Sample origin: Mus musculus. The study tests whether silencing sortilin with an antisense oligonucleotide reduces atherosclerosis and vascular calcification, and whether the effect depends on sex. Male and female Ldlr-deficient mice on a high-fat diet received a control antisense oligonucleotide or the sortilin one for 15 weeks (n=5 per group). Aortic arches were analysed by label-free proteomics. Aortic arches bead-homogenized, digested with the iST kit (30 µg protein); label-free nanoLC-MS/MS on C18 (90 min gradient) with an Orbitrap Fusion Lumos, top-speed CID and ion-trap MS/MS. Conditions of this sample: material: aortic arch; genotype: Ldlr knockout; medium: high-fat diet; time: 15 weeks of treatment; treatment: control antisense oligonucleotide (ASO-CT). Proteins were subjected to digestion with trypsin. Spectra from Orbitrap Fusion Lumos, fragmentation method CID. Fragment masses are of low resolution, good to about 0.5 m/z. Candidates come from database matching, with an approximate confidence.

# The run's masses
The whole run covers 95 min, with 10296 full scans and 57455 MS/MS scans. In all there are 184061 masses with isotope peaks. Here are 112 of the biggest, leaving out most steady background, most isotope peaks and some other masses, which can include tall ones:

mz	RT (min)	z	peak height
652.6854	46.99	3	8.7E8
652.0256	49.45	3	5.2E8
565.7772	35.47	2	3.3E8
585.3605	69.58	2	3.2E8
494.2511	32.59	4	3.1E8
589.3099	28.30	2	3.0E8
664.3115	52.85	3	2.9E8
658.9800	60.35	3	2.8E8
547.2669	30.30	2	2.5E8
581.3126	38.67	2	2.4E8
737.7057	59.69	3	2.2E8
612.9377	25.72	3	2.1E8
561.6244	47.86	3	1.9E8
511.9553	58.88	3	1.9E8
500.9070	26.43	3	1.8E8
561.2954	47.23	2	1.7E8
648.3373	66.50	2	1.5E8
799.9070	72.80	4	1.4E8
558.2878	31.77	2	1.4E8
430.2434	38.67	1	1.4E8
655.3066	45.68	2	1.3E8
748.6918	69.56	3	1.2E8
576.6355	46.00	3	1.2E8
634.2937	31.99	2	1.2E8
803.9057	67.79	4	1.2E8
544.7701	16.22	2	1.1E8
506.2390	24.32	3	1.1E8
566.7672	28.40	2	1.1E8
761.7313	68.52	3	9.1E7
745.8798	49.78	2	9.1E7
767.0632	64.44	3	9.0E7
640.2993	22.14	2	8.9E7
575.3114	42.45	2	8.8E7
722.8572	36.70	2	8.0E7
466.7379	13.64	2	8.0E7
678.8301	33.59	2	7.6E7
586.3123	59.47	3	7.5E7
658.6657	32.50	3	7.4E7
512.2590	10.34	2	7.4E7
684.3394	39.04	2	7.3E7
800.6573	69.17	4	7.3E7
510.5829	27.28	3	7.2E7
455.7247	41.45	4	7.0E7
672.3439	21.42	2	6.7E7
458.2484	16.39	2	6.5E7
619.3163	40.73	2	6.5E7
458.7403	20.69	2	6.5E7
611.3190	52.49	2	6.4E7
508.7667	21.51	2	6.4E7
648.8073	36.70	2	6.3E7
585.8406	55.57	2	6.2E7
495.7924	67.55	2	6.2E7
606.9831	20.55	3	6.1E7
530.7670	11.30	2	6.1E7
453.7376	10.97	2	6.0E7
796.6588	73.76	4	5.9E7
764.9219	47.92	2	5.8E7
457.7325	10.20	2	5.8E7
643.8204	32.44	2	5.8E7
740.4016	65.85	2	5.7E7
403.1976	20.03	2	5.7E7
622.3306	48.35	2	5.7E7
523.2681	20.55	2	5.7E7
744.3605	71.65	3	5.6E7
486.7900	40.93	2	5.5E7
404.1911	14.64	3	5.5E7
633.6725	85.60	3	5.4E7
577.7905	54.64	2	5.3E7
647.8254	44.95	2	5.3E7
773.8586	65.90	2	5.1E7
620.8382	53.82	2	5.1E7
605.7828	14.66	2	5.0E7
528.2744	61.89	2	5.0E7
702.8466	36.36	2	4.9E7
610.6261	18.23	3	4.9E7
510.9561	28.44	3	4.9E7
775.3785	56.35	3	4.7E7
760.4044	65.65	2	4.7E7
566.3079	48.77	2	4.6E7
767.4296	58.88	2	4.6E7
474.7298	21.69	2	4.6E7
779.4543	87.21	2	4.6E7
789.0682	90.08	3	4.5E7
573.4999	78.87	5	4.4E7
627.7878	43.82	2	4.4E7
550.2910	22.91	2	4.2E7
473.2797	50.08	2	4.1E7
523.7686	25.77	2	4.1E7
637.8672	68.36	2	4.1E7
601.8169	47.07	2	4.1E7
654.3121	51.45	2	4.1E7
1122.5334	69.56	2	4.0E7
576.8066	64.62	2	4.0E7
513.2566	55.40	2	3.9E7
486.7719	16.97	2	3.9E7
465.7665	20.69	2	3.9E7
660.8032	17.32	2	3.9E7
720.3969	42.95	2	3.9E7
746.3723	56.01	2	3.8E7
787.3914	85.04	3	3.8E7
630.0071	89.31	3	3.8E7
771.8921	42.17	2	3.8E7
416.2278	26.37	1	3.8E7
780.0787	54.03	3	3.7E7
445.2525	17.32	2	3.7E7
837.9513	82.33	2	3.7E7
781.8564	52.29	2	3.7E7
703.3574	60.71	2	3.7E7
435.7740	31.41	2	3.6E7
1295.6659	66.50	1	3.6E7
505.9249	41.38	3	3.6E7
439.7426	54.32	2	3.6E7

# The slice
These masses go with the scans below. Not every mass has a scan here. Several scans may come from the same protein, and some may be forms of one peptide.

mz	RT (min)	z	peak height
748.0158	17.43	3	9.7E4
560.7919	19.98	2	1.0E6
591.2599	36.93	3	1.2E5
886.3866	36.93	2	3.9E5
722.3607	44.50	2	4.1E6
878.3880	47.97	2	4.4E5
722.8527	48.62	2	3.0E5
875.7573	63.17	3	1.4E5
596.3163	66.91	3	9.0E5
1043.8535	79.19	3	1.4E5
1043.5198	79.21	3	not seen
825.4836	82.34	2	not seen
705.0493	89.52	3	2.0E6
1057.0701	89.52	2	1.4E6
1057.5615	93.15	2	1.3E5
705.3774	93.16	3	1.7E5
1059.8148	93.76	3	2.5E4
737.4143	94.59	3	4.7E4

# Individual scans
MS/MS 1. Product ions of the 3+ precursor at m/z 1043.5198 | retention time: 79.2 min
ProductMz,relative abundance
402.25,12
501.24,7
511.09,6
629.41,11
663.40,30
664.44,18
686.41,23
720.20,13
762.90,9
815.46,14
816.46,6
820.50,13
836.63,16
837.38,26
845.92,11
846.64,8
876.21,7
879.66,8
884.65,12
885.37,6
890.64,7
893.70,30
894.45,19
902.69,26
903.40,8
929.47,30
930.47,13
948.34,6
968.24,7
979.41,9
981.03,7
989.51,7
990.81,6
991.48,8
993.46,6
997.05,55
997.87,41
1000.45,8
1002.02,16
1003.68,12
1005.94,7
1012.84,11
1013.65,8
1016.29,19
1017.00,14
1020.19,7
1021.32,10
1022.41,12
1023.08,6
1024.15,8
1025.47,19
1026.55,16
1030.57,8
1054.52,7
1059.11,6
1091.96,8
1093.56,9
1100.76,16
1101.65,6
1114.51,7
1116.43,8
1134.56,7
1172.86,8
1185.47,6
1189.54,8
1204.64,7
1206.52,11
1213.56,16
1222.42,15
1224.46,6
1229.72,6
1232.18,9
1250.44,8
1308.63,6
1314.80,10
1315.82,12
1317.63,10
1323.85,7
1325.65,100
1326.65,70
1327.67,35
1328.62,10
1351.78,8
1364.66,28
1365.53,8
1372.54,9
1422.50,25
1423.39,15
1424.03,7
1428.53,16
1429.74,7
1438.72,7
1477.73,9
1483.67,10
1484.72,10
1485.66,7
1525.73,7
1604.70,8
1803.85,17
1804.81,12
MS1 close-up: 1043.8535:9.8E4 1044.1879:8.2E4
Candidate: NGNPVAENFRVEEFSLPDALNEGQVQVR, secure, 99%
Protein: Prostaglandin reductase 2 (Ptgr2, Q8VDQ1)
Fragment matches:
402.25 → y3
501.24 → y4
629.41 → y5
663.40 → y12 2+
686.41 → y6
815.46 → y7
816.46 → y7 isotope
845.92 → b15 2+
893.70 → b16-H2O 2+
902.69 → b16 2+
929.47 → y8
930.47 → y8 isotope
1093.56 → y19 2+
1100.76 → b20 2+
1213.56 → b22-NH3 2+ or b22-H2O 2+
1222.42 → b22 2+
1308.63 → y12-NH3
1314.80 → b24 2+
1325.65 → y12
1326.65 → y12 isotope
1422.50 → y25 2+
1438.72 → y13
1477.73 → b27 2+
1525.73 → y14
1803.85 → b16
1804.81 → b16 isotope

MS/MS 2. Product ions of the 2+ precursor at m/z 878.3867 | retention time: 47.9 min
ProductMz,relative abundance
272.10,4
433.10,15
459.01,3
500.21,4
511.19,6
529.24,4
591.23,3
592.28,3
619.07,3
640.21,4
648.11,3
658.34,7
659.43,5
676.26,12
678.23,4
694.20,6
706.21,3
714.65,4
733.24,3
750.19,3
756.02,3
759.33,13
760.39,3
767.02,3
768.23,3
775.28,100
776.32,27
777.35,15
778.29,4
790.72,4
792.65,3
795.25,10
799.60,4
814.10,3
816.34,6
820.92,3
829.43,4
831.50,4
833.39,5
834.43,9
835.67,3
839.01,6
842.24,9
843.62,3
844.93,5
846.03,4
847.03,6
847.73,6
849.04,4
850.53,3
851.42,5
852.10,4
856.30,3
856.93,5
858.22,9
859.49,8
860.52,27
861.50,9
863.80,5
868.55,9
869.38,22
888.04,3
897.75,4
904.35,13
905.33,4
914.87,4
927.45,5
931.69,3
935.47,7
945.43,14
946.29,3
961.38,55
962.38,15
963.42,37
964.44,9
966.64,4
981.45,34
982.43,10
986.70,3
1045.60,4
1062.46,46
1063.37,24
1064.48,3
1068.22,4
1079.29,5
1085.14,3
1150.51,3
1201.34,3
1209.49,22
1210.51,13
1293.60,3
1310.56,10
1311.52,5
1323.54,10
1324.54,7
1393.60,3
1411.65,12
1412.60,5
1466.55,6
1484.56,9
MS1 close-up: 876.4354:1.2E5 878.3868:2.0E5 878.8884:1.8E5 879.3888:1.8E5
Candidate: ASSVTTFTGEPN[Deamidated]MC[Carbamidomethyl]PR, probable, 90%
Protein: Cysteine-rich protein 2 (Crip2, Q9DCT8)
Fragment matches:
272.10 → y2
529.24 → b6-H2O
676.26 → b7-H2O
678.23 → y5
775.28 → y6
776.32 → y6 isotope
795.25 → b8
834.43 → b9-H2O
869.38 → precursor-H2O 2+
904.35 → y7
905.33 → y7 isotope
961.38 → y8
962.38 → y8 isotope
963.42 → b10-H2O
964.44 → b10-H2O isotope
981.45 → b10
982.43 → b10 isotope
1062.46 → y9
1063.37 → y9 isotope
1209.49 → y10
1210.51 → y10 isotope
1293.60 → y11-NH3
1310.56 → y11
1311.52 → y11 isotope
1393.60 → y12-H2O
1411.65 → y12
1412.60 → y12 isotope
1466.55 → b14-H2O
1484.56 → b14

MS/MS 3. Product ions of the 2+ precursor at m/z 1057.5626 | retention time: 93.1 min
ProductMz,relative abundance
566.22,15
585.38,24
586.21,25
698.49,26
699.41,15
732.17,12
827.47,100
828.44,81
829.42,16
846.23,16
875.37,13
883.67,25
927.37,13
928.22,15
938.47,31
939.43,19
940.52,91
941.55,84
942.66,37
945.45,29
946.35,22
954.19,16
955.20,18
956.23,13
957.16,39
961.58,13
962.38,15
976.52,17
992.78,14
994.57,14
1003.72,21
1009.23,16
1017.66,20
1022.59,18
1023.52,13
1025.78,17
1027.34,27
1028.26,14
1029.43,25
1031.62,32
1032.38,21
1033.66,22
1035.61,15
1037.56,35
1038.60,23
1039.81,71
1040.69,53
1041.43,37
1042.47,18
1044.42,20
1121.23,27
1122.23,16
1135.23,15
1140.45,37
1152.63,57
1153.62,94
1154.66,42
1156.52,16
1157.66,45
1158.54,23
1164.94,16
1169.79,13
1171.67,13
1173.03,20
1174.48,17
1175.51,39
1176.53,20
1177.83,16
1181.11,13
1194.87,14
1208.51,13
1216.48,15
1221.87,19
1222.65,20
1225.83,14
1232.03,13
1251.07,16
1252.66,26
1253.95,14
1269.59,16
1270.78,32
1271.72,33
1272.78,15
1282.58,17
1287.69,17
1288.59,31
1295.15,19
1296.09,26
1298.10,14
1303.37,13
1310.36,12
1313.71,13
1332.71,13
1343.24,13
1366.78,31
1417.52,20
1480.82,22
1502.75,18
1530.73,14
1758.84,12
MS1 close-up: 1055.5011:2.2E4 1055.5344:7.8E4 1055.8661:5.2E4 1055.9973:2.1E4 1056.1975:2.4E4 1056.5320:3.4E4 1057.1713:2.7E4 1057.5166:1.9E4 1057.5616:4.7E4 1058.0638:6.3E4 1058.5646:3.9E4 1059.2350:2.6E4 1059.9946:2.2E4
Candidate: SDFNGLNN[Deamidated]VLVIELGGNPLK, uncertain, 40%; else SDFN[Deamidated]GLNNVLVIELGGNPLK, outside chance, 20%; else SDFNGLN[Deamidated]NVLVIELGGNPLK, outside chance, 15%; else none of these, outside chance, 25%
Protein: Decorin (Dcn, P28654), if the peptide is right
Fragment matches under the best match:
585.38 → y6
698.49 → y7
699.41 → y7 isotope
827.47 → y8
846.23 → b8-NH3
940.52 → y9
945.45 → b9-NH3
946.35 → b9-NH3 isotope
962.38 → b9
1022.59 → y10-NH3
1023.52 → y10-NH3 isotope
1152.63 → y11
1156.52 → b11-H2O
1174.48 → b11
1269.59 → b12-H2O
1287.69 → b12
1366.78 → y13
1480.82 → y14

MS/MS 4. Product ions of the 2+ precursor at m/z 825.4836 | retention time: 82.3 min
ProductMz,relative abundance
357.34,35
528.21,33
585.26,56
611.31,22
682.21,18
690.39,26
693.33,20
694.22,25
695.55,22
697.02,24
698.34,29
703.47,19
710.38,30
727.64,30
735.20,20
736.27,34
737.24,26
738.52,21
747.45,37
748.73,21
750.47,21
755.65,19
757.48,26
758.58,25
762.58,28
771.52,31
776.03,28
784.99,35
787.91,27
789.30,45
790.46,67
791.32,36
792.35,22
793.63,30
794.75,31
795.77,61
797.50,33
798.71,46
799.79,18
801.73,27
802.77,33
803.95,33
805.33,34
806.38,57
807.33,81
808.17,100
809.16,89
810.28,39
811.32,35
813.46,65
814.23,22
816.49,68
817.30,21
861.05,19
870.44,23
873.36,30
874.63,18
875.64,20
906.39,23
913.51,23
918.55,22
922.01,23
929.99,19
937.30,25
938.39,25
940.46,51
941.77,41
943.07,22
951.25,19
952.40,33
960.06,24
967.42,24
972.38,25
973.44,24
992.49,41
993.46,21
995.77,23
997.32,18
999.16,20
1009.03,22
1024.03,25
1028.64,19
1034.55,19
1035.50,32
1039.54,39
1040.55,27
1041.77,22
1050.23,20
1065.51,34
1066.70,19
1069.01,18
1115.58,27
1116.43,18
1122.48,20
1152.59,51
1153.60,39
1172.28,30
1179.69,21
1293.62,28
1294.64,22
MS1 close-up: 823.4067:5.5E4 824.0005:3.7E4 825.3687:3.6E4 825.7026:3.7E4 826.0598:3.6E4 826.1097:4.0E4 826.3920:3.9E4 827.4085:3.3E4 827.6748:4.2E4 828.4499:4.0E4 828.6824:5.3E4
Candidate: GLNNVLVIELGGNPLK, secure, 99%
Protein: Decorin (Dcn, P28654)
Fragment matches:
528.21 → y5
585.26 → y6
611.31 → b6
693.33 → b7-NH3
698.34 → y7
710.38 → b7
816.49 → precursor-H2O 2+
940.46 → y9
952.40 → b9
1039.54 → y10
1040.55 → y10 isotope
1065.51 → b10
1066.70 → b10 isotope
1152.59 → y11
1153.60 → y11 isotope
1179.69 → b12
1293.62 → b13
1294.64 → b13 isotope

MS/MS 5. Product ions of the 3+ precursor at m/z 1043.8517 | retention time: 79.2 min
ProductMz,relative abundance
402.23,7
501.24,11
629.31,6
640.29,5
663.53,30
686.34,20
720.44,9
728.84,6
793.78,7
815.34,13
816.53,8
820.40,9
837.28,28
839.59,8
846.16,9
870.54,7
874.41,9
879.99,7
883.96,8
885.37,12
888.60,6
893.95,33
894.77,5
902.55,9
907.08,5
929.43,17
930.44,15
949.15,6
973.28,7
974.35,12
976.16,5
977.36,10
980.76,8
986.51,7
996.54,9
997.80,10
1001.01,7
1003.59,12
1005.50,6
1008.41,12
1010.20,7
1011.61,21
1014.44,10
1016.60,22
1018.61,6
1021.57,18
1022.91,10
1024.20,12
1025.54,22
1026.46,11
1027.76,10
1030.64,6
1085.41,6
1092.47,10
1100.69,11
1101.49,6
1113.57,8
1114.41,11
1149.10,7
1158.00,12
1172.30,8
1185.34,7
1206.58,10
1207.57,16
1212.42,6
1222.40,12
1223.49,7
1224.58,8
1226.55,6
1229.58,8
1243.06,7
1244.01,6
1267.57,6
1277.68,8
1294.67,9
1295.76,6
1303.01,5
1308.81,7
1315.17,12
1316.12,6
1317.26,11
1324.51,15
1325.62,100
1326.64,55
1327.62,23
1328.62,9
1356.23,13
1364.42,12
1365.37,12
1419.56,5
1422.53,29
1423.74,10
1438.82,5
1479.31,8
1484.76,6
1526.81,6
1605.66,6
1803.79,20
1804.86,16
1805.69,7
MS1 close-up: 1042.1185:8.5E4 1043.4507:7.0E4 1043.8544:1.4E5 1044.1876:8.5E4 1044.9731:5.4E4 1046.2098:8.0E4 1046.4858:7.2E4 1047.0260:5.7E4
Compared with scan 1, the neutral mass is about 1.00 Da heavier. Shared peaks include that scan's b22 2+, b24 2+, y3, y4, y5, y6, y7 and y25 2+.
Candidate: NGNPVAENFRVEEFSLPDALN[Deamidated]EGQVQVR, probable, 95%
Protein: Prostaglandin reductase 2 (Ptgr2, Q8VDQ1)
Fragment matches:
402.23 → y3
501.24 → y4
629.31 → y5
686.34 → y6
720.44 → y13 2+
728.84 → b13 2+
815.34 → y7
816.53 → y7 isotope
846.16 → b15 2+
902.55 → b16 2+
930.44 → y8
1008.41 → b18 2+
1025.54 → y9-H2O
1100.69 → b20 2+
1114.41 → y10
1149.10 → b21-H2O 2+
1158.00 → b21 2+
1222.40 → b22 2+
1224.58 → y21 2+
1229.58 → y11
1315.17 → b24 2+
1324.51 → y23 2+
1326.64 → y12
1422.53 → y25 2+
1526.81 → y14
1803.79 → b16
1804.86 → b16 isotope

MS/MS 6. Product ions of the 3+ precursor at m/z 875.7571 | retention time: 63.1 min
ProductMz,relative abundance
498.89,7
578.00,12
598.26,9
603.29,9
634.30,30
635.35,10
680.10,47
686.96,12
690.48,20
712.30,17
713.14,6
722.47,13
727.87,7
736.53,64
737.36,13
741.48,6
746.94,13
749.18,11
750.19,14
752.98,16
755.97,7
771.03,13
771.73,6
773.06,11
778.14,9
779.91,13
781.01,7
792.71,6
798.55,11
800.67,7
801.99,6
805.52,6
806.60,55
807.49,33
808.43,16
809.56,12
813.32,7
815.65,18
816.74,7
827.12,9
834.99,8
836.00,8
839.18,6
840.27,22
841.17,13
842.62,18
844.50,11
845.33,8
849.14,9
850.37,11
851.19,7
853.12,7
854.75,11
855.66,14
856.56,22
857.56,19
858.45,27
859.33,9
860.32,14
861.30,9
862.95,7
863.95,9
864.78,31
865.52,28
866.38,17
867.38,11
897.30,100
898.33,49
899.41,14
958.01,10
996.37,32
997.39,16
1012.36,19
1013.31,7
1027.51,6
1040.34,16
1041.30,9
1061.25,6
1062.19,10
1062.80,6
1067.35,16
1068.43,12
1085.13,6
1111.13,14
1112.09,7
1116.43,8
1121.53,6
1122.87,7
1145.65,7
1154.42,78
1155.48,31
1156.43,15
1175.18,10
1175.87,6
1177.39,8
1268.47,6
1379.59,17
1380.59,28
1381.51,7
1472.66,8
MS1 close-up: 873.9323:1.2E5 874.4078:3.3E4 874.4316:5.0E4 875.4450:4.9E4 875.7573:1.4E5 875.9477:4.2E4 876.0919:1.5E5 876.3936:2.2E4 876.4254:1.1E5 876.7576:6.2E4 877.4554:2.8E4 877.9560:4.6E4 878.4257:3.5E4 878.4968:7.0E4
Candidate: YIQVVYLHNNNISAVGQN[Deamidated]DFC[Carbamidomethyl]R, favoured, 80%; else YIQVVYLHNNNISAVGQ[Deamidated]NDFC[Carbamidomethyl]R, outside chance, 10%
Protein: Decorin (Dcn, P28654)
Fragment matches under the best match:
603.29 → b5
634.30 → y11 2+
680.10 → b11 2+
712.30 → y5
713.14 → y5 isotope
736.53 → b12 2+
771.03 → b13-H2O 2+
779.91 → b13 2+
805.52 → y14 2+
806.60 → b14-H2O 2+
840.27 → y6
841.17 → y6 isotope
864.78 → b15 2+
897.30 → y7
898.33 → y7 isotope
996.37 → y8
997.39 → y8 isotope
1067.35 → y9
1068.43 → y9 isotope
1111.13 → y19 2+
1154.42 → y10
1155.48 → y10 isotope
1175.18 → y20 2+

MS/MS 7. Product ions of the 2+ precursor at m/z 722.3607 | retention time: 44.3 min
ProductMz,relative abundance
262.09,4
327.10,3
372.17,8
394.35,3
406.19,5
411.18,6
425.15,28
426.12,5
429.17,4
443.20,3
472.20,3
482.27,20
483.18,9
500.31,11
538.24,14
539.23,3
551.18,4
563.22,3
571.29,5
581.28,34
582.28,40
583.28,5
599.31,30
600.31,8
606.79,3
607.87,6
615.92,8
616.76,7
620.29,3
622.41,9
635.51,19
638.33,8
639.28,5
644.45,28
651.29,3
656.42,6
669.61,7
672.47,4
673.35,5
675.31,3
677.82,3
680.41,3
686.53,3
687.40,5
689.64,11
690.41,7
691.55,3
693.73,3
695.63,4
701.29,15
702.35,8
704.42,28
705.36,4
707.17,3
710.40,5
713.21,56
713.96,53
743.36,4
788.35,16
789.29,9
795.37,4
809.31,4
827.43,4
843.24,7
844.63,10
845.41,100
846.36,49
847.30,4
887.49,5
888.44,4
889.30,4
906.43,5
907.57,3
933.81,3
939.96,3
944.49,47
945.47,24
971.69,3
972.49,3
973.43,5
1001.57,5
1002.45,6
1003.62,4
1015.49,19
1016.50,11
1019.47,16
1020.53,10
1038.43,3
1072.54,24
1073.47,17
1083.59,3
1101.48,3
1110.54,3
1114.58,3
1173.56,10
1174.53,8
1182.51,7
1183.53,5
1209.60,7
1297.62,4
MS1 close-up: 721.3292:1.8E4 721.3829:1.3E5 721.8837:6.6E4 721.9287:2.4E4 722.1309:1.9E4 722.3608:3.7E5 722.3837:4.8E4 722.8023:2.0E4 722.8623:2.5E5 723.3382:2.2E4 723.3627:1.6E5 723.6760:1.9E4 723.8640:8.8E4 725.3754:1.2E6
Candidate: GVNTGAVGSYIYDK, secure, 99%
Protein: Cysteine-rich protein 2 (Crip2, Q9DCT8)
Fragment matches:
262.09 → y2
372.17 → b4
411.18 → b5-H2O
425.15 → y3
426.12 → y3 isotope
429.17 → b5
472.20 → a6
482.27 → b6-H2O
500.31 → b6
538.24 → y4
539.23 → y4 isotope
571.29 → a7
581.28 → b7-H2O
582.28 → b7-NH3
583.28 → b7-NH3 isotope
599.31 → b7
600.31 → b7 isotope
635.51 → y12-H2O 2+
638.33 → b8-H2O
644.45 → y12 2+
656.42 → b8
701.29 → y5
702.35 → y5 isotope
713.21 → precursor-H2O 2+
743.36 → b9
788.35 → y6
789.29 → y6 isotope
827.43 → y7-H2O
845.41 → y7
846.36 → y7 isotope
906.43 → b10
907.57 → b10 isotope
944.49 → y8
945.47 → y8 isotope
1001.57 → b11-H2O
1002.45 → b11-NH3
1003.62 → b11-NH3 isotope
1015.49 → y9
1016.50 → y9 isotope
1019.47 → b11
1020.53 → b11 isotope
1072.54 → y10
1073.47 → y10 isotope
1173.56 → y11
1174.53 → y11 isotope
1182.51 → b12
1183.53 → b12 isotope
1297.62 → b13

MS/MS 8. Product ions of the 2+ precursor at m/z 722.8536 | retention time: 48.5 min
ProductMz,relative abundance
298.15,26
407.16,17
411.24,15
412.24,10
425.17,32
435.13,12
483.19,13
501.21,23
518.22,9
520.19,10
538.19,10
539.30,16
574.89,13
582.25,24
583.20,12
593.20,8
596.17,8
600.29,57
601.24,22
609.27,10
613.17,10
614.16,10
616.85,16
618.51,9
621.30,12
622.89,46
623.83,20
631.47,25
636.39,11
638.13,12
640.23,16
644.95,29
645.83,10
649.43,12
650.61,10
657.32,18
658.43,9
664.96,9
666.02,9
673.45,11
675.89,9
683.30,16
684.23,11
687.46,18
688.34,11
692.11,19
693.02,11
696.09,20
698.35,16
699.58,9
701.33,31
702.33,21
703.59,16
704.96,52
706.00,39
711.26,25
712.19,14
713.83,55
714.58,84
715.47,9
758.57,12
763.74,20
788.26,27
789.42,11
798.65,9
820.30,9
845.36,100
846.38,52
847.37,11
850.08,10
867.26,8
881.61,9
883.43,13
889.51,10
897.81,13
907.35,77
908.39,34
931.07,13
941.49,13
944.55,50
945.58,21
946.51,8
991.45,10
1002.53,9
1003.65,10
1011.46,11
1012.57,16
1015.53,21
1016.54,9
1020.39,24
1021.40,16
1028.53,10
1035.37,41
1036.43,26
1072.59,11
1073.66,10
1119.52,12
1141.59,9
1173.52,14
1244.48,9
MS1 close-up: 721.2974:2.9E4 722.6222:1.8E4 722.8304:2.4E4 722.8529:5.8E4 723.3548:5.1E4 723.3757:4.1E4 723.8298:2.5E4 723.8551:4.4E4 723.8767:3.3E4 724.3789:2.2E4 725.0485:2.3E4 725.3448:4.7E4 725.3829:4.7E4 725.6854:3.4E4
Compared with scan 7, this peptide measures about 0.99 Da heavier. Shared peaks include scan 7's y5, y6, y7, y8, y9, y10, y11 and y12 2+.
Candidate: GVN[Deamidated]TGAVGSYIYDK, secure, 98%
Protein: Cysteine-rich protein 2 (Crip2, Q9DCT8)
Fragment matches:
407.16 → y3-H2O
425.17 → y3
483.19 → b6-H2O
501.21 → b6
538.19 → y4
582.25 → b7-H2O
600.29 → b7
601.24 → b7 isotope
640.23 → b8-NH3
644.95 → y12 2+
657.32 → b8
658.43 → b8 isotope
683.30 → y5-H2O
701.33 → y5
713.83 → precursor-H2O 2+
788.26 → y6
789.42 → y6 isotope
845.36 → y7
846.38 → y7 isotope
907.35 → b10
908.39 → b10 isotope
944.55 → y8
945.58 → y8 isotope
1015.53 → y9
1016.54 → y9 isotope
1020.39 → b11
1021.40 → b11 isotope
1072.59 → y10
1073.66 → y10 isotope
1173.52 → y11

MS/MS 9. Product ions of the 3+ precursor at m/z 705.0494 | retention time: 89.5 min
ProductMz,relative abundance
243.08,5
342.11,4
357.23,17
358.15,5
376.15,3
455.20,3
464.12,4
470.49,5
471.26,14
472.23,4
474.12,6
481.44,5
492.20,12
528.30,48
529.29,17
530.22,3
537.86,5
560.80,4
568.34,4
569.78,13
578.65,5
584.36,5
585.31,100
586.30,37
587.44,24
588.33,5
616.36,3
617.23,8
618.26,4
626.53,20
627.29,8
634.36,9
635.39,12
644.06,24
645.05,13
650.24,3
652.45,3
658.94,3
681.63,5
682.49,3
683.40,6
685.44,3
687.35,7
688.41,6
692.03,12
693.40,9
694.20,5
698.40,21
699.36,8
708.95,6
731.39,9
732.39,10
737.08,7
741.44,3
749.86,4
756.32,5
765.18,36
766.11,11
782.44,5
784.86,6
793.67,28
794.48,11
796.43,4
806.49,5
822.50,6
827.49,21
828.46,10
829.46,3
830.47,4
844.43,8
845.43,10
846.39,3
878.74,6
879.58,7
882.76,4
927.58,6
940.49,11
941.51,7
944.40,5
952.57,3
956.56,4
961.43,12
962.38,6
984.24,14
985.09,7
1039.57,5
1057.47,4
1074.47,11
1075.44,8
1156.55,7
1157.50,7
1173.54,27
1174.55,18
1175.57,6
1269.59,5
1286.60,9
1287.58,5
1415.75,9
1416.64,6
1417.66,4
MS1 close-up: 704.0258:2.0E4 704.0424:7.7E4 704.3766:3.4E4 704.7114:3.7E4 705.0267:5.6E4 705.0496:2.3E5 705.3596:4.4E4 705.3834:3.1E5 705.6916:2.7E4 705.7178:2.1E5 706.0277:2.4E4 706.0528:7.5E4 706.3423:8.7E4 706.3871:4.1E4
Relative to scan 4, this peptide measures about 463.17 Da heavier. The peaks in common include that scan's y5, y6, y7, y9 and y10. Moved by the same mass: scan 4's b6 to 1074.47 (b10 here), b7 to 1173.54 (b11 here), b9 to 1415.75 (b13 here).
Candidate: SDFNGLNNVLVIELGGNPLK, secure, 99%
Protein: Decorin (Dcn, P28654)
Fragment matches:
357.23 → y3
358.15 → y3 isotope
464.12 → b4
471.26 → y4
472.23 → y4 isotope
528.30 → y5
529.29 → y5 isotope
537.86 → b10 2+
585.31 → y6
586.30 → y6 isotope
626.53 → y12 2+
634.36 → b6
644.06 → b12 2+
683.40 → y13 2+
698.40 → y7
699.36 → y7 isotope
731.39 → y14-H2O 2+ or b7-NH3
765.18 → b14 2+
793.67 → b15 2+
827.49 → y8
828.46 → y8 isotope
844.43 → b8-H2O
927.58 → b18 2+
940.49 → y9
941.51 → y9 isotope
944.40 → b9-NH3
961.43 → b9
962.38 → b9 isotope
984.24 → b19 2+
1039.57 → y10
1057.47 → b10-NH3
1074.47 → b10
1075.44 → b10 isotope
1156.55 → b11-NH3
1157.50 → b11-NH3 isotope
1173.54 → b11
1174.55 → b11 isotope
1269.59 → b12-NH3
1286.60 → b12
1287.58 → b12 isotope
1415.75 → b13
1416.64 → b13 isotope

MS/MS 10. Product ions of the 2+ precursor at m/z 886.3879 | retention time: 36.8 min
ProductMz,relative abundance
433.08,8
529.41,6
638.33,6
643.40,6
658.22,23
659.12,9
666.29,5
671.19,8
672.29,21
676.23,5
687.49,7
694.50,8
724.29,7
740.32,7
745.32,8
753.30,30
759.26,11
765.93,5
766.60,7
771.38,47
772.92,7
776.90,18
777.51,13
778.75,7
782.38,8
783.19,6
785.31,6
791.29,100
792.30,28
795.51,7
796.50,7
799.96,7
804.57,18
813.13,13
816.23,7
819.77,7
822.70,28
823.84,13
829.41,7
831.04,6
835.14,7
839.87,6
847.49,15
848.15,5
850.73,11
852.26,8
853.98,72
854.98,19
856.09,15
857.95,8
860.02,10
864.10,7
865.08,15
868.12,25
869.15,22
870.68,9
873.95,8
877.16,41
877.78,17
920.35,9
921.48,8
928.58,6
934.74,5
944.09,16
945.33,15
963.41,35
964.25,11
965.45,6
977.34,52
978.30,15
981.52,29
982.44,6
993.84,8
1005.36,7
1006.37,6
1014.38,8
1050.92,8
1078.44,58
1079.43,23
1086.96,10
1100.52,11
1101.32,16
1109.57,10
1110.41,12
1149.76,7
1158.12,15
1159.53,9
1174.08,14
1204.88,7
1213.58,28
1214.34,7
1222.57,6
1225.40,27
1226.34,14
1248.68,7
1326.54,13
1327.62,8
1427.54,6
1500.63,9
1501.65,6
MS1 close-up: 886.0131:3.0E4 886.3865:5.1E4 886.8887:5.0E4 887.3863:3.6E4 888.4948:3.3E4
Compared with scan 2, this peptide measures about 16.00 Da heavier. Recurring here: that scan's b10. Moved by the same mass: that scan's b14 to 1500.63, y6 to 791.29, y7 to 920.35, y8 to 977.34, y9 to 1078.44.
Candidate: ASSVTTFTGEPN[Deamidated]M[Oxidation]C[Carbamidomethyl]PR, probable, 90%
Protein: Cysteine-rich protein 2 (Crip2, Q9DCT8)
Fragment matches:
666.29 → a7
791.29 → y6
792.30 → y6 isotope
852.26 → b9
877.16 → precursor-H2O 2+
920.35 → y7
963.41 → b10-H2O
964.25 → b10-H2O isotope
977.34 → y8
978.30 → y8 isotope
981.52 → b10
982.44 → b10 isotope
1078.44 → y9
1079.43 → y9 isotope
1225.40 → y10
1226.34 → y10 isotope
1326.54 → y11
1327.62 → y11 isotope
1427.54 → y12
1500.63 → b14
1501.65 → b14 isotope

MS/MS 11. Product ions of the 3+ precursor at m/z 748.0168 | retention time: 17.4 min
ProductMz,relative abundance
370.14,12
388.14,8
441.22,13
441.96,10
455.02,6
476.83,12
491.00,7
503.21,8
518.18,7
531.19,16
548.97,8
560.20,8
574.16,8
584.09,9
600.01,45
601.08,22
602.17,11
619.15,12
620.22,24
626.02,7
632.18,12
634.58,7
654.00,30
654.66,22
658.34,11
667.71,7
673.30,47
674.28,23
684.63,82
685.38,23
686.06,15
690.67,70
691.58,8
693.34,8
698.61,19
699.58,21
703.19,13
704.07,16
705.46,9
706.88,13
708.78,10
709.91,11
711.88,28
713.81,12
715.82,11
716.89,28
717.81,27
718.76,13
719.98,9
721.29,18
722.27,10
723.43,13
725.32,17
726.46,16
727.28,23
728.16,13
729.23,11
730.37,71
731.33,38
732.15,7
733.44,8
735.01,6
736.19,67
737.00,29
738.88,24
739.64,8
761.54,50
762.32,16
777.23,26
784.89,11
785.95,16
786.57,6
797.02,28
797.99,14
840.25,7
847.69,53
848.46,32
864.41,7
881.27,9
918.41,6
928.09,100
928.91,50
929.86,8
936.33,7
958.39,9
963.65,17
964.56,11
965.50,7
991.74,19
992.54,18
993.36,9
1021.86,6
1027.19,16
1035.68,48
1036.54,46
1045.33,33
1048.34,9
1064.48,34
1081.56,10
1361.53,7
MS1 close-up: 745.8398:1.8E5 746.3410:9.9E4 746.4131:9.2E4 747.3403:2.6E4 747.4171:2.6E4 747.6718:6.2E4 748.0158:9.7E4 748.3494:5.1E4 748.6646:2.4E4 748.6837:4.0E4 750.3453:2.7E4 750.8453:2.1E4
Candidate: not identified

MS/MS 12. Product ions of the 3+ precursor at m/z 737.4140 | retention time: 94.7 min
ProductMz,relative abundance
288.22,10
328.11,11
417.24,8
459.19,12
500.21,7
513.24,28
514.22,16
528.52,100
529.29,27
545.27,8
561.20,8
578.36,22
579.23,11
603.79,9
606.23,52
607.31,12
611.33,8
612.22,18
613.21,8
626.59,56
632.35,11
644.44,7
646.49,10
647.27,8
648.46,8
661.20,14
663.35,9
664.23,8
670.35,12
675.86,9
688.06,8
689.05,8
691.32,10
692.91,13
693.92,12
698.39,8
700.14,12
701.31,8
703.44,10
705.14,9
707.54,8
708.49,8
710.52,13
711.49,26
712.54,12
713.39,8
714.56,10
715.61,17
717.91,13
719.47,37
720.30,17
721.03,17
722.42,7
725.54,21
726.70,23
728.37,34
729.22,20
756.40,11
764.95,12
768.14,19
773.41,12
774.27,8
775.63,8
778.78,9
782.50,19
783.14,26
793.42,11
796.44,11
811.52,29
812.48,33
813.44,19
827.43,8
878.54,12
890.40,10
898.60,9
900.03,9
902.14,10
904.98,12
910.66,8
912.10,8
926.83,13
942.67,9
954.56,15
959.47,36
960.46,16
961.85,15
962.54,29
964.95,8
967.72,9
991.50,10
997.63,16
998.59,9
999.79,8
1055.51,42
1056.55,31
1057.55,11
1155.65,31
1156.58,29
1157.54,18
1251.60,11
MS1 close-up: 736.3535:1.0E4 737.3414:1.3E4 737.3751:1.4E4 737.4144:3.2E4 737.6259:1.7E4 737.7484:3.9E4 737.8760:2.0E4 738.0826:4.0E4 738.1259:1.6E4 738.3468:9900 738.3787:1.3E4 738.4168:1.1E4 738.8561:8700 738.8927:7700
Candidate: QADVVLLGYPVPFPLTPDIR, secure, 99%
Protein: Protein-glucosylgalactosylhydroxylysine glucosidase (Pgghg, Q8BP56)
Fragment matches:
288.22 → y2
500.21 → y4
513.24 → b5
528.52 → y9 2+ or b10 2+
626.59 → y11 2+
722.42 → b7-NH3
793.42 → y7-H2O or y14 2+
796.44 → b8
811.52 → y7
959.47 → b9
960.46 → b9 isotope
1055.51 → y9
1155.65 → b11
1251.60 → y11

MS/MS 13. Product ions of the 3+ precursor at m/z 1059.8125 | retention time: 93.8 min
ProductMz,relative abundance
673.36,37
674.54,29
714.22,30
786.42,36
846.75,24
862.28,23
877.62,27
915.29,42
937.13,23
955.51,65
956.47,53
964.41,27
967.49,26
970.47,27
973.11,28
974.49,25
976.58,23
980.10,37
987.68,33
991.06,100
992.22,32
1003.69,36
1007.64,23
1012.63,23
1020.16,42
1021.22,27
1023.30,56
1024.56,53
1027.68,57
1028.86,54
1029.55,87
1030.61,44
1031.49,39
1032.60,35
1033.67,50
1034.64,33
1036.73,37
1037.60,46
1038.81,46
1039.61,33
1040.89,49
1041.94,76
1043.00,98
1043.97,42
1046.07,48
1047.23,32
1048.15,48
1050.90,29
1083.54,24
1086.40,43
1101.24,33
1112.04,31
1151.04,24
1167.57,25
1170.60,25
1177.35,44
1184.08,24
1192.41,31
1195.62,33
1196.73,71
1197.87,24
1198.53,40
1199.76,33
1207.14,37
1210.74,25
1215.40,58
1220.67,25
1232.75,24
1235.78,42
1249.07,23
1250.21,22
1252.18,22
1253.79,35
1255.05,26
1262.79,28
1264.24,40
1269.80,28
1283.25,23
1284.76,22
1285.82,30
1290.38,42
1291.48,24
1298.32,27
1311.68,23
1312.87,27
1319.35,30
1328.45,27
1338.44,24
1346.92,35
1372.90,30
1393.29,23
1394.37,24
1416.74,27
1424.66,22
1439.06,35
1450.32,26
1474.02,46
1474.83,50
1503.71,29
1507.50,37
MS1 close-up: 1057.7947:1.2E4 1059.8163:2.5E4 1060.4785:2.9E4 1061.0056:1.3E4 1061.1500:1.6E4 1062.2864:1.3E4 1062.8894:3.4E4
Candidate: IDQIEDLQDQLEDMM[Oxidation]EDANEIQEALGR, uncertain, 45%; else IDQIEDLQDQLEDM[Oxidation]MEDANEIQEALGR, uncertain, 45%
Protein: Charged multivesicular body protein 5 (Chmp5, Q9D7S9)
Fragment matches under the best match:
673.36 → y6
714.22 → b6
786.42 → y7
955.51 → b8
973.11 → b16-H2O 2+
1029.55 → y9
1030.61 → y9 isotope
1083.54 → y10-NH3
1112.04 → y19 2+
1196.73 → b20 2+
1198.53 → b10
1232.75 → y21 2+
1290.38 → y22 2+
1311.68 → b11
1474.02 → b25 2+

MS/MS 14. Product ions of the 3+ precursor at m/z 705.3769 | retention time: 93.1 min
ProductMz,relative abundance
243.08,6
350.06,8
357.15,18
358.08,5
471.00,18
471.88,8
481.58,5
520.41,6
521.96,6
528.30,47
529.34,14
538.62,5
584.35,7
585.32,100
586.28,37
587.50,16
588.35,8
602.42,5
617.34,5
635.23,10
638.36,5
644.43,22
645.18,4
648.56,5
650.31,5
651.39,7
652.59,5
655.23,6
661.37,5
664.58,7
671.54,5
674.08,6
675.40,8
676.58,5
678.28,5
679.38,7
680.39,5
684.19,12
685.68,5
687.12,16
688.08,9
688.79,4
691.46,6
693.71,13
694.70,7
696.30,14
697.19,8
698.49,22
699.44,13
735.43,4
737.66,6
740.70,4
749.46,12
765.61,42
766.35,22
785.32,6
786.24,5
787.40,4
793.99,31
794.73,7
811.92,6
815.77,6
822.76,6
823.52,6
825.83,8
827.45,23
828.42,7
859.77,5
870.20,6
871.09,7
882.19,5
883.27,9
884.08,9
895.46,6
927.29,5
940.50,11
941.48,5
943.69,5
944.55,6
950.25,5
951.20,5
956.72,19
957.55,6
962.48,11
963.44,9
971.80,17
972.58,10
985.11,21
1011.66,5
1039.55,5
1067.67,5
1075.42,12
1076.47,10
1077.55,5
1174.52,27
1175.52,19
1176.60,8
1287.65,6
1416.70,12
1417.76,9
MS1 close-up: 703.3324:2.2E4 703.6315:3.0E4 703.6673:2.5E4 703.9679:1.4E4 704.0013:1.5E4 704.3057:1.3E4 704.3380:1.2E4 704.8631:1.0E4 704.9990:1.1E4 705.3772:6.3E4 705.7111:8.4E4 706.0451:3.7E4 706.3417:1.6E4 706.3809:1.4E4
Against scan 9, the neutral mass is about 0.98 Da heavier. The peaks in common include scan 9's b15 2+, y3, y5, y6, y7, y8, y9 and y10.
Candidate: SDFN[Deamidated]GLNNVLVIELGGNPLK, probable, 90%
Protein: Decorin (Dcn, P28654)
Fragment matches:
350.06 → b3
357.15 → y3
358.08 → y3 isotope
471.00 → y9 2+
520.41 → y10 2+
528.30 → y5
529.34 → y5 isotope
585.32 → y6
586.28 → y6 isotope
635.23 → b6
644.43 → b12 2+
698.49 → y7
699.44 → y7 isotope
765.61 → b14 2+
793.99 → b15 2+
827.45 → y8
828.42 → y8 isotope
883.27 → y17 2+
940.50 → y9
941.48 → y9 isotope
956.72 → y18 2+
962.48 → b9
1039.55 → y10
1075.42 → b10
1076.47 → b10 isotope
1174.52 → b11
1175.52 → b11 isotope
1287.65 → b12
1416.70 → b13
1417.76 → b13 isotope

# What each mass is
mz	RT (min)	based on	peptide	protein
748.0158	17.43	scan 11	not assigned	-
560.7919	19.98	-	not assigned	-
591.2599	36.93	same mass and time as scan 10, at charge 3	ASSVTTFTGEPN[Deamidated]M[Oxidation]C[Carbamidomethyl]PR	Crip2
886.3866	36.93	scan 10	ASSVTTFTGEPN[Deamidated]M[Oxidation]C[Carbamidomethyl]PR	Crip2
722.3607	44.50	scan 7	GVNTGAVGSYIYDK	Crip2
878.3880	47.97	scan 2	ASSVTTFTGEPN[Deamidated]MC[Carbamidomethyl]PR	Crip2
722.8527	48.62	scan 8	GVN[Deamidated]TGAVGSYIYDK	Crip2
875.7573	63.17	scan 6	YIQVVYLHNNNISAVGQN[Deamidated]DFC[Carbamidomethyl]R (site uncertain)	Dcn
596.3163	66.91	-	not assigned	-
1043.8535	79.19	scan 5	NGNPVAENFRVEEFSLPDALN[Deamidated]EGQVQVR	Ptgr2
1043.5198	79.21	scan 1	NGNPVAENFRVEEFSLPDALNEGQVQVR	Ptgr2
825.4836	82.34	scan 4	GLNNVLVIELGGNPLK	Dcn
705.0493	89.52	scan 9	SDFNGLNNVLVIELGGNPLK	Dcn
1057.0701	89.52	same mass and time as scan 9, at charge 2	SDFNGLNNVLVIELGGNPLK	Dcn
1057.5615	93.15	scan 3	SDFNGLNN[Deamidated]VLVIELGGNPLK (only a guess)	Dcn, if the peptide is right
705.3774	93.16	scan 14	SDFN[Deamidated]GLNNVLVIELGGNPLK	Dcn
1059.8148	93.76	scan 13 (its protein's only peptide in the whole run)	IDQIEDLQDQLEDMM[Oxidation]EDANEIQEALGR (site uncertain)	Chmp5 (rests on one peptide)
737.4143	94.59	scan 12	QADVVLLGYPVPFPLTPDIR	Pgghg

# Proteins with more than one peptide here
- Scans 2, 7, 8 and 10: 2 peptides of Cysteine-rich protein 2 (Crip2, Q9DCT8). These scans cover residues 113-128 and 187-200 of its 208 residues.
- Scans 4, 6, 9 and 14: 3 peptides of Decorin (Dcn, P28654). These scans cover residues 163-182 and 288-309 of its 354 residues. Scan 3 may belong here too.